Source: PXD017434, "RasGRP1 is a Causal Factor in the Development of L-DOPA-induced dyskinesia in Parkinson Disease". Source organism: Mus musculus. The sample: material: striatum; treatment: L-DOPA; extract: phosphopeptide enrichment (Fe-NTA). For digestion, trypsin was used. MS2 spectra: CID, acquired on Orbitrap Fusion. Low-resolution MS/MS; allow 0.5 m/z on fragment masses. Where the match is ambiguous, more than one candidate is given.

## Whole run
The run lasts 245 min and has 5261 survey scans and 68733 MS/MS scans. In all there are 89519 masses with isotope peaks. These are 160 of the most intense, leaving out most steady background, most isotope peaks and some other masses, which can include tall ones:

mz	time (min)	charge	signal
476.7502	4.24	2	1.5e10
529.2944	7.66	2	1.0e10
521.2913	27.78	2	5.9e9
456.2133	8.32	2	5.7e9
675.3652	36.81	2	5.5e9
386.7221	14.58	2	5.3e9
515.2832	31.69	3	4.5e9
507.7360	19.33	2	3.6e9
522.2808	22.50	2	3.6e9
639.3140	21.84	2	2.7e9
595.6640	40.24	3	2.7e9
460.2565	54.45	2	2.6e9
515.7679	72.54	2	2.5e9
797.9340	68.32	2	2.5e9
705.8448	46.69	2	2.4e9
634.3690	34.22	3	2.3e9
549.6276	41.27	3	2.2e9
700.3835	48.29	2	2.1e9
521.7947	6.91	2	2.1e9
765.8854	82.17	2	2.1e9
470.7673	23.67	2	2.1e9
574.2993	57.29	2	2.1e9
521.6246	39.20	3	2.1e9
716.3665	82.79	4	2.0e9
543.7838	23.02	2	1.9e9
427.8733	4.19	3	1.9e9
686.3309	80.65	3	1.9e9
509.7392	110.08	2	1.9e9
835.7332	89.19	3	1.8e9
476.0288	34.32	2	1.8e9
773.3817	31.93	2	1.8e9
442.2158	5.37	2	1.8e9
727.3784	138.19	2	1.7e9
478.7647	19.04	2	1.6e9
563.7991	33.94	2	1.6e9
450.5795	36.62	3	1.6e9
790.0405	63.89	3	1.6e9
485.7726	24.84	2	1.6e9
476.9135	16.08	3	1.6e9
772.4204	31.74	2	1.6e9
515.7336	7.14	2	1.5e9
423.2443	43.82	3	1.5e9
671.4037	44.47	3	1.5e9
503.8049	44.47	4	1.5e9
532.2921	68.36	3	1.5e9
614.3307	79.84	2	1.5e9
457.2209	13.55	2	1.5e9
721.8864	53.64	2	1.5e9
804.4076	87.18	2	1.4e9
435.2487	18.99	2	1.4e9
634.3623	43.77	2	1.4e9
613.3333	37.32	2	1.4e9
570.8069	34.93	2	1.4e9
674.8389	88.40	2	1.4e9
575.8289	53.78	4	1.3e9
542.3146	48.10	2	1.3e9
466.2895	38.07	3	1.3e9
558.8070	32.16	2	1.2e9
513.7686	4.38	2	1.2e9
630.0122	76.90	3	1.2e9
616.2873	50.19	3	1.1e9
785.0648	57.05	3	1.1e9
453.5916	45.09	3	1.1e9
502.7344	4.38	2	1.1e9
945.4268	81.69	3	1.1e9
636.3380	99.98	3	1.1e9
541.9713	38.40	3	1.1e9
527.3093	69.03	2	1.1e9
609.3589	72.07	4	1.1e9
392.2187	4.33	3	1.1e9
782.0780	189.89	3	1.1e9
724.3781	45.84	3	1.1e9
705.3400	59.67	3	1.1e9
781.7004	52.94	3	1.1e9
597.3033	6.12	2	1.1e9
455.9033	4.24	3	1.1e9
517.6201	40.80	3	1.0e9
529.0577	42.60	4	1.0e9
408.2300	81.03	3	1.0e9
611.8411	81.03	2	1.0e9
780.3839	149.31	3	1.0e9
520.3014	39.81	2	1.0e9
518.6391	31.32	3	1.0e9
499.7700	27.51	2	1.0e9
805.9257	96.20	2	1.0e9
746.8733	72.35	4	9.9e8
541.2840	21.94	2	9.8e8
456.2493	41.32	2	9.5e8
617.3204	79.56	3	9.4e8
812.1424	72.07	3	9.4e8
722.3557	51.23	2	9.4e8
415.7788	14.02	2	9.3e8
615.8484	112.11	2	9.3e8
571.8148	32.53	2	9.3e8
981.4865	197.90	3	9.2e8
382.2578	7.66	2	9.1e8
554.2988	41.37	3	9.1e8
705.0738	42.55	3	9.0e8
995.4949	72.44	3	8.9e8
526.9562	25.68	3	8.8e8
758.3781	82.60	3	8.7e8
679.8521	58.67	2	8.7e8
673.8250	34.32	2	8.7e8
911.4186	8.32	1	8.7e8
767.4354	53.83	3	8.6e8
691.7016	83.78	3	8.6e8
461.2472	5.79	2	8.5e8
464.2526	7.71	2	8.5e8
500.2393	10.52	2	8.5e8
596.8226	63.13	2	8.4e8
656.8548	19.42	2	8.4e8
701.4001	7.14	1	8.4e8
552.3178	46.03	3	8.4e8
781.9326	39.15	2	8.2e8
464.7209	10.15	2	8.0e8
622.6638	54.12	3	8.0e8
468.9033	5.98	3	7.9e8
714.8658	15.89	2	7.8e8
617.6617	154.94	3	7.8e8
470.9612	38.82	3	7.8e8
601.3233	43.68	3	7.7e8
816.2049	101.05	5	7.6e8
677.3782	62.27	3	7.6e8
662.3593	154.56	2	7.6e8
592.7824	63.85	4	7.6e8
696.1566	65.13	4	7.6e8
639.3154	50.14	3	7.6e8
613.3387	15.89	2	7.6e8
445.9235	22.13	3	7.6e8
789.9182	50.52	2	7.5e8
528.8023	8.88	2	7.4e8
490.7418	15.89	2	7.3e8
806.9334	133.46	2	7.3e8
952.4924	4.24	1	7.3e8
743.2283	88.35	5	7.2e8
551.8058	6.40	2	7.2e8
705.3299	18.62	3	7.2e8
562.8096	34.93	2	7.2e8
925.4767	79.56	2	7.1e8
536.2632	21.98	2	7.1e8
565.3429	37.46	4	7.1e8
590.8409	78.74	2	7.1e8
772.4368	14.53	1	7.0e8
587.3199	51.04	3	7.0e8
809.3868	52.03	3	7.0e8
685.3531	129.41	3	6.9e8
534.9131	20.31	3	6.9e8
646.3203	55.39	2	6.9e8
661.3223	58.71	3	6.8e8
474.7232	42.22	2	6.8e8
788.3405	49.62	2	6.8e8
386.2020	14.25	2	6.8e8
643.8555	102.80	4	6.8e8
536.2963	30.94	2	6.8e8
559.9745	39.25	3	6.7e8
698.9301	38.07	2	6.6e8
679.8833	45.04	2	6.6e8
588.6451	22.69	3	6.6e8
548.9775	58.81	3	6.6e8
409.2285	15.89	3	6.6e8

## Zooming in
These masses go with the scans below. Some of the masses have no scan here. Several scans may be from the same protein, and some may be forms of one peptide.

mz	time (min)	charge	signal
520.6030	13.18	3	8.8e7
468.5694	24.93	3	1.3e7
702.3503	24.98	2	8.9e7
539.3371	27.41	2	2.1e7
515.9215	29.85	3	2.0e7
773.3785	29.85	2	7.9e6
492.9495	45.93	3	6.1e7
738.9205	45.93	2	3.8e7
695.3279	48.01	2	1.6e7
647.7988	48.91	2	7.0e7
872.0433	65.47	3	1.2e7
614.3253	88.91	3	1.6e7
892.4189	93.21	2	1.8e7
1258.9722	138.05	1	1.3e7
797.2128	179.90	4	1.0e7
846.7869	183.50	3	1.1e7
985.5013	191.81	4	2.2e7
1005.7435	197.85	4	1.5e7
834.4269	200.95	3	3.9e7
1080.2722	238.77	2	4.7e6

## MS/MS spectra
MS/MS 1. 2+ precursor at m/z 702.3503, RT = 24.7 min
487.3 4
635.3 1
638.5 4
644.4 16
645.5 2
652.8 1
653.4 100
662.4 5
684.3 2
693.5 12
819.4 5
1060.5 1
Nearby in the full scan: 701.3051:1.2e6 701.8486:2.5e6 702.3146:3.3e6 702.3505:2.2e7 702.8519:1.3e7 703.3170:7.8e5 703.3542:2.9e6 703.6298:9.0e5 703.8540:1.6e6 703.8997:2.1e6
Proposed peptide: (+229.16)-TSS(+79.97)GGGGGTGK(+229.16)
Confidence: outside chance
Next best: (+229.16)-TS(+79.97)SGGGGGTGK(+229.16) (outside chance); (+229.16)-T(+79.97)SSGGGGGTGK(+229.16) (outside chance)
The site of the modification is ambiguous.
Fragment matches under the best match:
487.3 → b3-H3PO4
653.4 → parent-H3PO4²⁺
693.5 → parent-H2O²⁺
819.4 → y8

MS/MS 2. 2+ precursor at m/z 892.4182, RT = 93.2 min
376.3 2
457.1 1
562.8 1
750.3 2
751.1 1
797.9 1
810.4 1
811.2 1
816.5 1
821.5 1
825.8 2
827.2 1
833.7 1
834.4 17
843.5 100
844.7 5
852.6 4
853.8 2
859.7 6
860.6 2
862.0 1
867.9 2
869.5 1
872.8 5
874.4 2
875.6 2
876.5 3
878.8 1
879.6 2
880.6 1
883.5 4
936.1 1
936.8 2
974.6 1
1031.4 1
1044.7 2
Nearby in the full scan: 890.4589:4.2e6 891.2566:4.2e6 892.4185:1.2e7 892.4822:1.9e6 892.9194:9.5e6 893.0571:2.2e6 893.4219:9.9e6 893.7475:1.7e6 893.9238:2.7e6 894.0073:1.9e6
Proposed peptide: (+229.16)-SGSGYEGS(+79.97)TSWK(+229.16)
Confidence: favoured
Next best: (+229.16)-SGSGYEGSTS(+79.97)WK(+229.16) (outside chance); (+229.16)-SGSGYEGST(+79.97)SWK(+229.16) (outside chance)
The site of the modification is ambiguous.
Fragment matches under the best match:
750.3 → y4
843.5 → parent-H3PO4²⁺
876.5 → y6-H3PO4
883.5 → parent-H2O²⁺

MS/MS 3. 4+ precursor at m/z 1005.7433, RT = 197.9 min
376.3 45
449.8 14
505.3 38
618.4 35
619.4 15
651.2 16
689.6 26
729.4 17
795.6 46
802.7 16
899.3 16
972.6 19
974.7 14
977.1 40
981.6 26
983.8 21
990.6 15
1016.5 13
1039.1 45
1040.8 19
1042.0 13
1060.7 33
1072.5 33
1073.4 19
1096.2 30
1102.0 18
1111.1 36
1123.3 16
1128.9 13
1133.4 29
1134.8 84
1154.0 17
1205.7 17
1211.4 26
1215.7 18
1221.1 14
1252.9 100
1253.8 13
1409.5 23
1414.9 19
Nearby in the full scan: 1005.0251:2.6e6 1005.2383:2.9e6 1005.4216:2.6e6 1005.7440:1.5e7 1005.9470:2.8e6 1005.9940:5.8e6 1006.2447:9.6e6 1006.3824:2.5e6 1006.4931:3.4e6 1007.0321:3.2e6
Proposed peptide: (+229.16)-K(+229.16)LES(+79.97)PPPSTNPFLEDETT(+79.97)PEMEELALEK(+229.16) isolated at M+1
Confidence: uncertain
Next best: (+229.16)-K(+229.16)LES(+79.97)PPPSTNPFLEDET(+79.97)TPEMEELALEK(+229.16) isolated at M+1 (outside chance); (+229.16)-K(+229.16)LESPPPS(+79.97)TNPFLEDETT(+79.97)PEMEELALEK(+229.16) isolated at M+1 (outside chance); (+229.16)-K(+229.16)LES(+79.97)PPPSTN(+0.98)PFLEDETT(+79.97)PEMEELALEK(+229.16) (outside chance)
Fragment matches under the best match:
376.3 → y1
449.8 → b4-H3PO4²⁺
505.3 → y2
618.4 → y3
619.4 → y3 13C
689.6 → b9-H3PO4²⁺ or y4
795.6 → b10²⁺
802.7 → y5
972.6 → y14²⁺
1060.7 → y7
1096.2 → b15²⁺
1211.4 → b17²⁺
1215.7 → y18²⁺
1252.9 → b18-H3PO4²⁺
1414.9 → b20²⁺ or y23-H3PO4²⁺

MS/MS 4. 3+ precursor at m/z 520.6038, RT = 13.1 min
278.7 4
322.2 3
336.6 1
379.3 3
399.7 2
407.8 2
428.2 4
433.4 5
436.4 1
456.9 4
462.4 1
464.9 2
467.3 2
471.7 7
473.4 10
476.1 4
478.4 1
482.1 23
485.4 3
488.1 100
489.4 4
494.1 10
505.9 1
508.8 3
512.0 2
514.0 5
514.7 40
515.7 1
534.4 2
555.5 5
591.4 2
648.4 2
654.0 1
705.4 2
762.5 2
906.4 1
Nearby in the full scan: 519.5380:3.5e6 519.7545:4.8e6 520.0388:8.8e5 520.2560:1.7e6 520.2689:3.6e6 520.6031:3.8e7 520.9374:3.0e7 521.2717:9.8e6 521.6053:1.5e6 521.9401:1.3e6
Proposed peptide: (+229.16)-RTS(+79.97)SGGGGGTGK(+229.16)
Confidence: uncertain
Next best: (+229.16)-RT(+79.97)SSGGGGGTGK(+229.16) (outside chance); (+229.16)-RTSS(+79.97)GGGGGTGK(+229.16) (outside chance)
The site of the modification is ambiguous.
Fragment matches under the best match:
278.7 → b3-H3PO4²⁺
322.2 → b4-H3PO4²⁺
379.3 → b6-H3PO4²⁺
399.7 → b5²⁺
428.2 → b6²⁺
433.4 → y2
456.9 → b7²⁺
485.4 → b8²⁺
488.1 → parent-H3PO4³⁺
514.7 → parent-H2O³⁺
591.4 → y4
648.4 → y5
705.4 → y6
762.5 → y7

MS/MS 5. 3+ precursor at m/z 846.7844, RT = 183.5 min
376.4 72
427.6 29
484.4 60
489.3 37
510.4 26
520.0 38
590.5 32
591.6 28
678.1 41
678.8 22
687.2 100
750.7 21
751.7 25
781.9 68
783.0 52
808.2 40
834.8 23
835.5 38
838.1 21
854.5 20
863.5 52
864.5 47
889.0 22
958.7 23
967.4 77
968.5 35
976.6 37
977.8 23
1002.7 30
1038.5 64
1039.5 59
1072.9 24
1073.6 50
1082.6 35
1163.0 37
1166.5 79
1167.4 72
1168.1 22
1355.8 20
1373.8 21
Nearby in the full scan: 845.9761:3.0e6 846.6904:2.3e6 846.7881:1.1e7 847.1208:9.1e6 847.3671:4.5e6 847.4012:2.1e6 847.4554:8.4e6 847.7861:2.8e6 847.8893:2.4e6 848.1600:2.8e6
Proposed peptide: (+229.16)-SVS(+79.97)EAALAQPEGLLGTDTLK(+229.16)
Confidence: uncertain
Next best: (+229.16)-S(+79.97)VSEAALAQPEGLLGTDTLK(+229.16) (uncertain)
The site of the modification is ambiguous.
Fragment matches under the best match:
376.4 → y1
427.6 → b6²⁺
489.3 → y2
590.5 → y3
687.2 → y11²⁺
750.7 → y12²⁺
781.9 → b13²⁺
854.5 → b6
863.5 → y6
967.4 → b7
968.5 → b7 13C
976.6 → y7
977.8 → y7 13C
1038.5 → b8
1072.9 → b19-H2O²⁺
1166.5 → b9
1167.4 → b9 13C
1355.8 → y11-NH3

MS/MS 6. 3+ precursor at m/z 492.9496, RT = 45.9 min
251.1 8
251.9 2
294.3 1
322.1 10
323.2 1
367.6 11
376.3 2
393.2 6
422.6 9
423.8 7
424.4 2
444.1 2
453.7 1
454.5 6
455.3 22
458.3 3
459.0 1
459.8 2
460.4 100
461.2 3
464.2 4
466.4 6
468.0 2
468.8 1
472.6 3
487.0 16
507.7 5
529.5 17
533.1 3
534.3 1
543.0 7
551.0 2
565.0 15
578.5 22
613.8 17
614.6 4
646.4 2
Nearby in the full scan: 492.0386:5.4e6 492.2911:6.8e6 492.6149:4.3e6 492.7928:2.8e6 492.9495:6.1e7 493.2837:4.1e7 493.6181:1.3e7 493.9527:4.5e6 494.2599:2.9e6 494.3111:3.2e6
Proposed peptide: (+42.01)-AHAAAS(+79.97)IK(+229.16)K(+229.16)
Confidence: secure
Fragment matches:
251.1 → b2
322.1 → b3
367.6 → y2²⁺
393.2 → b4
455.3 → y8³⁺
458.3 → y4-H3PO4²⁺
460.4 → parent-H3PO4³⁺
464.2 → b5
487.0 → parent-H2O³⁺
529.5 → y6-H3PO4²⁺
533.1 → b6-H3PO4
534.3 → b6-H3PO4 13C
565.0 → y7-H3PO4²⁺
578.5 → y6²⁺
613.8 → y7²⁺
646.4 → b7-H3PO4

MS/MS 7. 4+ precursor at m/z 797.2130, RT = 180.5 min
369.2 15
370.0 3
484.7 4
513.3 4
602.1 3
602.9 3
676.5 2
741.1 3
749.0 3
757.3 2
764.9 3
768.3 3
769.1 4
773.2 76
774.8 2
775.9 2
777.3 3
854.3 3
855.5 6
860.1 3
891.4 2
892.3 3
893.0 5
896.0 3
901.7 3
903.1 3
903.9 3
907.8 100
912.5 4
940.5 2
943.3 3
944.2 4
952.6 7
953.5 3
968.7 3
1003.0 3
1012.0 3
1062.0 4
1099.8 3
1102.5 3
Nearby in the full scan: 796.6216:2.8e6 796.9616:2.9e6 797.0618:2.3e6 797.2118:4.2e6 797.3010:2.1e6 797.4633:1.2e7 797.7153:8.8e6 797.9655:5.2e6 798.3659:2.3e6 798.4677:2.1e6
Proposed peptide: (+229.16)-PADLDLIQSTPFK(+229.16)PLALK(+229.16)T(+79.97)PPR
Confidence: probable
Next best: (+229.16)-PADLDLIQST(+79.97)PFK(+229.16)PLALK(+229.16)TPPR (outside chance)
The site of the modification is ambiguous.
Fragment matches under the best match:
369.2 → y3
370.0 → y3 13C
513.3 → b3
903.1 → y12-H3PO4²⁺

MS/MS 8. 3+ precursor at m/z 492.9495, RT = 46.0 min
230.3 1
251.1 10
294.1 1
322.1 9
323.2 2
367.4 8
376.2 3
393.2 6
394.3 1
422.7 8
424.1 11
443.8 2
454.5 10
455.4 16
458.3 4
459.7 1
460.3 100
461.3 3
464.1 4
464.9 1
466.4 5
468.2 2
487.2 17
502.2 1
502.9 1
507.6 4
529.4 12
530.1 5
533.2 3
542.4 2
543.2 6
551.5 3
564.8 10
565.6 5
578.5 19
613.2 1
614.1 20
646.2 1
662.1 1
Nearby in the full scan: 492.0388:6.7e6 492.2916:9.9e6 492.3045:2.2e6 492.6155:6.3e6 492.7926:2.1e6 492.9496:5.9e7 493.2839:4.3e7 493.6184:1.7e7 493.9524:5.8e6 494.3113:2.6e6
Same precursor as scan 6 and at about the same time. Shared peaks include that scan's b2, b3, b4, b5, y2²⁺, y6²⁺, y7²⁺ and y8³⁺.
Proposed peptide: (+42.01)-AHAAAS(+79.97)IK(+229.16)K(+229.16)
Confidence: secure
Fragment matches:
251.1 → b2
322.1 → b3
367.4 → y2²⁺
376.2 → y1
393.2 → b4
394.3 → b4 13C
455.4 → y8³⁺
458.3 → y4-H3PO4²⁺
460.3 → parent-H3PO4³⁺
464.1 → b5
487.2 → parent-H2O³⁺
507.6 → y4²⁺
529.4 → y6-H3PO4²⁺
533.2 → b6-H3PO4
564.8 → y7-H3PO4²⁺
578.5 → y6²⁺
614.1 → y7²⁺

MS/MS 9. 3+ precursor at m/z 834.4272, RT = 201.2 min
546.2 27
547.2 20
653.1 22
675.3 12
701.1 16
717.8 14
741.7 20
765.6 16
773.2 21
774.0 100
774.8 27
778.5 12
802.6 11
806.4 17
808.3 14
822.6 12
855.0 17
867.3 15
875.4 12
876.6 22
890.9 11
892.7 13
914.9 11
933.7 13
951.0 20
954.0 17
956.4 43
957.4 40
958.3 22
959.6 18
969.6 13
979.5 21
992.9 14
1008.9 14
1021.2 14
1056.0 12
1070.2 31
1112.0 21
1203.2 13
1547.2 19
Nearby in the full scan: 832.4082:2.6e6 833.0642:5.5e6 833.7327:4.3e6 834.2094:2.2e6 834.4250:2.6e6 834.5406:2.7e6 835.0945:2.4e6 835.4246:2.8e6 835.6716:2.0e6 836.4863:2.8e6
Proposed peptide: (+229.16)-GAAADSAALC(+57.02)AGSTLPELAPSWR
Confidence: uncertain
Next best: (+229.16)-M(+15.99)GVRAAPSC(+57.02)AAAPAAAGAEQSRR (outside chance)
Different peptides fit this precursor.
Fragment matches under the best match:
717.8 → b14²⁺
773.2 → b7 or y14²⁺
774.0 → b15²⁺
822.6 → b16²⁺

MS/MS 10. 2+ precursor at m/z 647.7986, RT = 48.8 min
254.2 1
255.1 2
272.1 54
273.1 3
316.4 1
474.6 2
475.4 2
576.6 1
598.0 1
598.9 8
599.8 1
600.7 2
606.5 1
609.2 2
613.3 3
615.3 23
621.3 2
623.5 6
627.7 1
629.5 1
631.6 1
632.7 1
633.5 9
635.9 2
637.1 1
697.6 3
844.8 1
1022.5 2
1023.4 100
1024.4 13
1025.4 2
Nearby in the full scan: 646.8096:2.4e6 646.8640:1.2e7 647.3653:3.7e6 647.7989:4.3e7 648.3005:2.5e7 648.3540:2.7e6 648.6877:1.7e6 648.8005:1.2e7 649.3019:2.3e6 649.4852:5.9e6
Proposed peptide: no reliable match

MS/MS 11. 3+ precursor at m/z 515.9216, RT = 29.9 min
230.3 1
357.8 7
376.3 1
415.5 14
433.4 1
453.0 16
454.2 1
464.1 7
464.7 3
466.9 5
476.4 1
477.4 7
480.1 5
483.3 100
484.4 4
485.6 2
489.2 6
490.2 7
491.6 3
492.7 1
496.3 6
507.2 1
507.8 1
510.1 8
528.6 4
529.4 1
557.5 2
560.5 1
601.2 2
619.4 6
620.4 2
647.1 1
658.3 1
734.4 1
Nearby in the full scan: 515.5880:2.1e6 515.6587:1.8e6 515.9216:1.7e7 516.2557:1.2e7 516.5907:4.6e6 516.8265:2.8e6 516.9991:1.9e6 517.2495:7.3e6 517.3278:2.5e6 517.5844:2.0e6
Proposed peptide: (+229.16)-RVC(+57.02)S(+79.97)DEGGK(+229.16)
Confidence: secure
Fragment matches:
357.8 → b4-H3PO4²⁺
415.5 → b5-H3PO4²⁺
480.1 → b6-H3PO4²⁺
483.3 → parent-H3PO4³⁺
490.2 → y3
510.1 → parent-H2O³⁺
528.6 → b6²⁺
619.4 → y4
620.4 → y4 13C

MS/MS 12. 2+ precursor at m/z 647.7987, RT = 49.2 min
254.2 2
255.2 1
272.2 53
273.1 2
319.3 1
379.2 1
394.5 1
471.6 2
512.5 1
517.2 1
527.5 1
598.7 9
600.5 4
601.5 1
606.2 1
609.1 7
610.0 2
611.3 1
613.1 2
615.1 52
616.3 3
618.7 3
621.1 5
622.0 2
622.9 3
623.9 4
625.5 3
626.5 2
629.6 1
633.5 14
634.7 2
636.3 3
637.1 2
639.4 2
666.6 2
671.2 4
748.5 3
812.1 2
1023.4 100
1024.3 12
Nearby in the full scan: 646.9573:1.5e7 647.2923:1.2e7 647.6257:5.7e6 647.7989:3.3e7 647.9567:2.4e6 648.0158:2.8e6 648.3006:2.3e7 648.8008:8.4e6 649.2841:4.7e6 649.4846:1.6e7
Proposed peptide: (+229.16)-NMMAAC(+57.02)DPR
Confidence: outside chance
Fragment matches:
254.2 → y2-H2O
272.2 → y2
600.5 → y5-H2O
601.5 → y5-H2O 13C
671.2 → y6-H2O
748.5 → b5
1023.4 → b7
1024.3 → b7 13C

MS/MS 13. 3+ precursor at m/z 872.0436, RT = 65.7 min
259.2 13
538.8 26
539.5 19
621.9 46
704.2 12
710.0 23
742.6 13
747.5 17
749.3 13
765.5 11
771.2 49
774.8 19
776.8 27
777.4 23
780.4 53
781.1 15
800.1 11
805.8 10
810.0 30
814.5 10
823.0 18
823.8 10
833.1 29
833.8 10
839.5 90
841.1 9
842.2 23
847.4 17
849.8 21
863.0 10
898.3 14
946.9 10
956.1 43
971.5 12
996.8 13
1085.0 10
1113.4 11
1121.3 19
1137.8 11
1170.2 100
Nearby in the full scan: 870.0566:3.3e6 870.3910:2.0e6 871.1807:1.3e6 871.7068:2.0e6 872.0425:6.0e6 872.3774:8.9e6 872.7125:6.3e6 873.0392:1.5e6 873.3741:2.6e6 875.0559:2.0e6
Proposed peptide: (+229.16)-SQHSNHRPS(+79.97)PDQDDEEGIWA
Confidence: favoured
Next best: (+229.16)-S(+79.97)QHSNHRPSPDQDDEEGIWA (outside chance); (+229.16)-SQHS(+79.97)NHRPSPDQDDEEGIWA (outside chance)
The site of the modification is ambiguous.
Fragment matches under the best match:
538.8 → b7²⁺
621.9 → b9-H3PO4²⁺
704.2 → y6
776.8 → b11²⁺
780.4 → b18³⁺
810.0 → b19-H3PO4³⁺
839.5 → parent-H3PO4³⁺
841.1 → b12²⁺
849.8 → b13-H3PO4²⁺
898.3 → b13²⁺
946.9 → b14-H2O²⁺
956.1 → b14²⁺
971.5 → b15-H3PO4²⁺
1085.0 → b16²⁺
1113.4 → b17²⁺
1121.3 → b18-H3PO4²⁺
1170.2 → b18²⁺

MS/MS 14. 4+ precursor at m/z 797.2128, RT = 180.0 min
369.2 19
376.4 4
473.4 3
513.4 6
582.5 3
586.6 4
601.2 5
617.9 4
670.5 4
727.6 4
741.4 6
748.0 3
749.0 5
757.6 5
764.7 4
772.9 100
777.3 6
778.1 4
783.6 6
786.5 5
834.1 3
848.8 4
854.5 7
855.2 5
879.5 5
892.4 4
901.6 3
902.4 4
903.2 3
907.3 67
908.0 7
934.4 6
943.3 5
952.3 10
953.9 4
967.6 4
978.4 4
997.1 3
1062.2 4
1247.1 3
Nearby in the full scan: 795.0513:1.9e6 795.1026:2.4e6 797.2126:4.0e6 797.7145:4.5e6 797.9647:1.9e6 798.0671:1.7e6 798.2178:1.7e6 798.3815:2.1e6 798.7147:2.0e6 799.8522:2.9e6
Proposed peptide: (+229.16)-PADLDLIQSTPFK(+229.16)PLALK(+229.16)T(+79.97)PPR
Confidence: probable
Next best: (+229.16)-PADLDLIQST(+79.97)PFK(+229.16)PLALK(+229.16)TPPR (outside chance)
The site of the modification is ambiguous.
Fragment matches under the best match:
369.2 → y3
513.4 → b3
741.4 → b5
772.9 → parent-H3PO4⁴⁺
854.5 → b6
907.3 → b19-H3PO4³⁺ or y5
952.3 → y12²⁺
967.6 → b7
997.1 → y14-H3PO4²⁺

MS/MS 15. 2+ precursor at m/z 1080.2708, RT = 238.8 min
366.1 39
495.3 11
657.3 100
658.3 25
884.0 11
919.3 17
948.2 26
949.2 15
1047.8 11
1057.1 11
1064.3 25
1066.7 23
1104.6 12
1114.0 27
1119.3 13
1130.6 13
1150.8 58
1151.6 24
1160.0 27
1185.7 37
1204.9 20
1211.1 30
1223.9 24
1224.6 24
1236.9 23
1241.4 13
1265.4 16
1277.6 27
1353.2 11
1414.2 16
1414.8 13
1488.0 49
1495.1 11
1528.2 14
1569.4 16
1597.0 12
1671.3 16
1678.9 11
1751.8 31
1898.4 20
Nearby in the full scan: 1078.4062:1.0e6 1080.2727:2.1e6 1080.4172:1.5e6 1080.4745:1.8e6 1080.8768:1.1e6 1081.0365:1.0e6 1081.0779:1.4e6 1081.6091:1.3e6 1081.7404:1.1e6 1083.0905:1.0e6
Proposed peptide: no confident match

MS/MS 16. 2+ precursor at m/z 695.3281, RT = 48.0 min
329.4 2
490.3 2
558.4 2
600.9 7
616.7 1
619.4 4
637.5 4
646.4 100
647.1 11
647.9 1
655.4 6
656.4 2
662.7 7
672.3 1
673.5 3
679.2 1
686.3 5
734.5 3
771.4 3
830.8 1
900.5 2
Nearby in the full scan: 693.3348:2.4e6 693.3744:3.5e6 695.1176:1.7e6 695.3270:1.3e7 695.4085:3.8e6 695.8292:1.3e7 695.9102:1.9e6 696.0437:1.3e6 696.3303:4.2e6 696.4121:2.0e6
Proposed peptide: (+229.16)-VC(+57.02)S(+79.97)DEGGK(+229.16)
Confidence: secure
Fragment matches:
558.4 → b3-H3PO4
619.4 → y4
646.4 → parent-H3PO4²⁺
673.5 → b4-H3PO4
686.3 → parent-H2O²⁺
734.5 → y5
771.4 → b4
900.5 → b5

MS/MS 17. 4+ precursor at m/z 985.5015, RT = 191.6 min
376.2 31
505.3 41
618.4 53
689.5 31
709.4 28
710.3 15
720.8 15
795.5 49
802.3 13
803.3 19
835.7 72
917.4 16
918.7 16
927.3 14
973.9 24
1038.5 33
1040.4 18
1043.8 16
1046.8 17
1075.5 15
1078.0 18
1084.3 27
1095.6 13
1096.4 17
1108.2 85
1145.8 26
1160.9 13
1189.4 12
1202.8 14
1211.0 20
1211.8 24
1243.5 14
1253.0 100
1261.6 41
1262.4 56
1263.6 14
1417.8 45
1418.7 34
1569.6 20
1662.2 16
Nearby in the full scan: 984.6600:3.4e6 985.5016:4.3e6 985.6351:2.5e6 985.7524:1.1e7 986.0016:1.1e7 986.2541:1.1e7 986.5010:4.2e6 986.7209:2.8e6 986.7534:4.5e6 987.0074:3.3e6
Proposed peptide: (+229.16)-K(+229.16)LES(+79.97)PPPSTNPFLEDETTPEMEELALEK(+229.16)
Confidence: favoured
Next best: (+229.16)-K(+229.16)LESPPPS(+79.97)TNPFLEDETTPEMEELALEK(+229.16) (outside chance); (+229.16)-K(+229.16)LESPPPST(+79.97)NPFLEDETTPEMEELALEK(+229.16) (outside chance)
The site of the modification is ambiguous.
Fragment matches under the best match:
376.2 → y1
505.3 → y2
618.4 → y3
689.5 → y4
709.4 → y10²⁺
917.4 → b12²⁺
973.9 → b13²⁺
1038.5 → b14²⁺
1075.5 → b5-H2O
1096.4 → b15²⁺
1160.9 → b16²⁺
1211.0 → b17²⁺
1261.6 → b18²⁺
1417.8 → y10
1418.7 → y10 13C
1569.6 → b23²⁺

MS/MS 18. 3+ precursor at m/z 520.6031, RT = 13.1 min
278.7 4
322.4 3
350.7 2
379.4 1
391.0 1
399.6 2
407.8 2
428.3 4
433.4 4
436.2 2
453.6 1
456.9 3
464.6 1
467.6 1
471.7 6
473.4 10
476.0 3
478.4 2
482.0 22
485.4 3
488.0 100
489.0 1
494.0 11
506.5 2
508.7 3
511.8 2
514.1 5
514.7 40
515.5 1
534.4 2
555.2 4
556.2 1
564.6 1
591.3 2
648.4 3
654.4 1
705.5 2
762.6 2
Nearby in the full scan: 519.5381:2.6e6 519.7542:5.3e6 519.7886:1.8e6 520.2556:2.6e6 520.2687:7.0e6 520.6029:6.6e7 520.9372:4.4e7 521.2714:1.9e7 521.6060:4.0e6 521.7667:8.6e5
Proposed peptide: (+229.16)-RTS(+79.97)SGGGGGTGK(+229.16)
Confidence: uncertain
Next best: (+229.16)-RT(+79.97)SSGGGGGTGK(+229.16) (outside chance); (+229.16)-RTSS(+79.97)GGGGGTGK(+229.16) (outside chance)
The site of the modification is ambiguous.
Fragment matches under the best match:
278.7 → b3-H3PO4²⁺
322.4 → b4-H3PO4²⁺
428.3 → b6²⁺
433.4 → y2
456.9 → b7²⁺
485.4 → b8²⁺
488.0 → parent-H3PO4³⁺
514.7 → parent-H2O³⁺
648.4 → y5
705.5 → y6

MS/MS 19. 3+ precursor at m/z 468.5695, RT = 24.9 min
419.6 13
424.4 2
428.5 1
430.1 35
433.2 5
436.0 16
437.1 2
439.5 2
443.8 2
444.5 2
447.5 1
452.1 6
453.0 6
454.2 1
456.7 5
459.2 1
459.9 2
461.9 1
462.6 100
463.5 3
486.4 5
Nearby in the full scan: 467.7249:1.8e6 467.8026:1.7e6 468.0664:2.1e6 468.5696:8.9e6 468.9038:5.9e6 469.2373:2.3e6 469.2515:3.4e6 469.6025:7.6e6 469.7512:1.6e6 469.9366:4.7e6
Proposed peptide: (+229.16)-TSS(+79.97)GGGGGTGK(+229.16)
Confidence: outside chance
Next best: (+229.16)-TS(+79.97)SGGGGGTGK(+229.16) (outside chance); (+229.16)-TSSGGGGGT(+79.97)GK(+229.16) (outside chance); (+229.16)-T(+79.97)SSGGGGGTGK(+229.16) (outside chance)
The site of the modification is ambiguous.
Fragment matches under the best match:
433.2 → y2
462.6 → parent-H2O³⁺
486.4 → b9²⁺

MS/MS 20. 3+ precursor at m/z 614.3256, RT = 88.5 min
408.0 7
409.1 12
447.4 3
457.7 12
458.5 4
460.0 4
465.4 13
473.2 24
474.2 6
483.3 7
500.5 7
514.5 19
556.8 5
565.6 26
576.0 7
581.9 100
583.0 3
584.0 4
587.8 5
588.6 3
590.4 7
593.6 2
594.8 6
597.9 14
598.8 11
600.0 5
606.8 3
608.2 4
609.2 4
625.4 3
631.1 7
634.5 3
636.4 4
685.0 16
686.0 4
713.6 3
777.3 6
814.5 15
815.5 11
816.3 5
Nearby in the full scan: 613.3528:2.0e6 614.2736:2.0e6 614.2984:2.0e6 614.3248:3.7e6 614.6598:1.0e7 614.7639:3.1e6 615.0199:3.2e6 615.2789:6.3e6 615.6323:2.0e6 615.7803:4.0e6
Proposed peptide: (+229.16)-SPS(+79.97)PVHLPEDPK(+229.16)
Confidence: uncertain
Next best: (+229.16)-S(+79.97)PSPVHLPEDPK(+229.16) (uncertain)
The site of the modification is ambiguous.
Fragment matches under the best match:
409.1 → b6-H3PO4²⁺
457.7 → b6²⁺
465.4 → b7-H3PO4²⁺
473.2 → y2
474.2 → y2 13C
483.3 → b3-H3PO4
514.5 → b7²⁺
581.9 → parent-H3PO4³⁺
685.0 → b10²⁺
777.3 → b5
814.5 → y5

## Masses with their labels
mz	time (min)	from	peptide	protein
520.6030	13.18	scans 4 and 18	(+229.16)-RTS(+79.97)SGGGGGTGK(+229.16) (site uncertain)	Erc2
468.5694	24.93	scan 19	(+229.16)-TSS(+79.97)GGGGGTGK(+229.16) (only a guess)	Erc2, if the peptide is right
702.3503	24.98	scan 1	(+229.16)-TSS(+79.97)GGGGGTGK(+229.16) (only a guess)	Erc2, if the peptide is right
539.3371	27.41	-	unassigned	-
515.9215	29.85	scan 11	(+229.16)-RVC(+57.02)S(+79.97)DEGGK(+229.16)	Vps9d1
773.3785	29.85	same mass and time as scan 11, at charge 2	(+229.16)-RVC(+57.02)S(+79.97)DEGGK(+229.16)	Vps9d1
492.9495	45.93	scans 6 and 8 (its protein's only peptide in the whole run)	(+42.01)-AHAAAS(+79.97)IK(+229.16)K(+229.16)	Ank2 (rests on one peptide)
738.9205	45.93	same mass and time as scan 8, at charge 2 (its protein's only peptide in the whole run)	(+42.01)-AHAAAS(+79.97)IK(+229.16)K(+229.16)	Ank2 (rests on one peptide)
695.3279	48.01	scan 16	(+229.16)-VC(+57.02)S(+79.97)DEGGK(+229.16)	Vps9d1
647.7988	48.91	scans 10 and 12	(+229.16)-NMMAAC(+57.02)DPR (only a guess)	Tubb4b (or a close relative), if the peptide is right
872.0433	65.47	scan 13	(+229.16)-SQHSNHRPS(+79.97)PDQDDEEGIWA (site uncertain)	Erc2
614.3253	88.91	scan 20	(+229.16)-SPS(+79.97)PVHLPEDPK(+229.16) (site uncertain)	Larp4b
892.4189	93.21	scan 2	(+229.16)-SGSGYEGS(+79.97)TSWK(+229.16) (site uncertain)	Clec2l
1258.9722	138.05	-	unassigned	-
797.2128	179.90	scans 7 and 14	(+229.16)-PADLDLIQSTPFK(+229.16)PLALK(+229.16)T(+79.97)PPR (site uncertain)	Mff
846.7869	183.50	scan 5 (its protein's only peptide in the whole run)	(+229.16)-SVS(+79.97)EAALAQPEGLLGTDTLK(+229.16) (site uncertain)	Lipe (rests on one peptide)
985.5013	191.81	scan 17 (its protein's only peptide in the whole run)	(+229.16)-K(+229.16)LES(+79.97)PPPSTNPFLEDETTPEMEELALEK(+229.16) (site uncertain)	Vps53 (rests on one peptide)
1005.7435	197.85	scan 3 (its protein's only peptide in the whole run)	(+229.16)-K(+229.16)LES(+79.97)PPPSTNPFLEDETT(+79.97)PEMEELALEK(+229.16) isolated at M+1 (modification uncertain)	Vps53 (rests on one peptide)
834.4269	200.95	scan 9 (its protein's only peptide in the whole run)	(+229.16)-GAAADSAALC(+57.02)AGSTLPELAPSWR (uncertain)	Phactr2, if the peptide is right (rests on one peptide)
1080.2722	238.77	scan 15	unassigned	-

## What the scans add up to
- Scans 4, 13 and 18: 2 peptides of ERC protein 2 (Erc2, Q6PH08). These scans cover residues 31-42 and 938-957 of its 957 residues. Scans 1 and 19 may belong here too.
- Scans 11 and 16: 2 peptides of VPS9 domain-containing protein 1 (Vps9d1, Q8C190). These scans cover residues 113-121 of its 649 residues.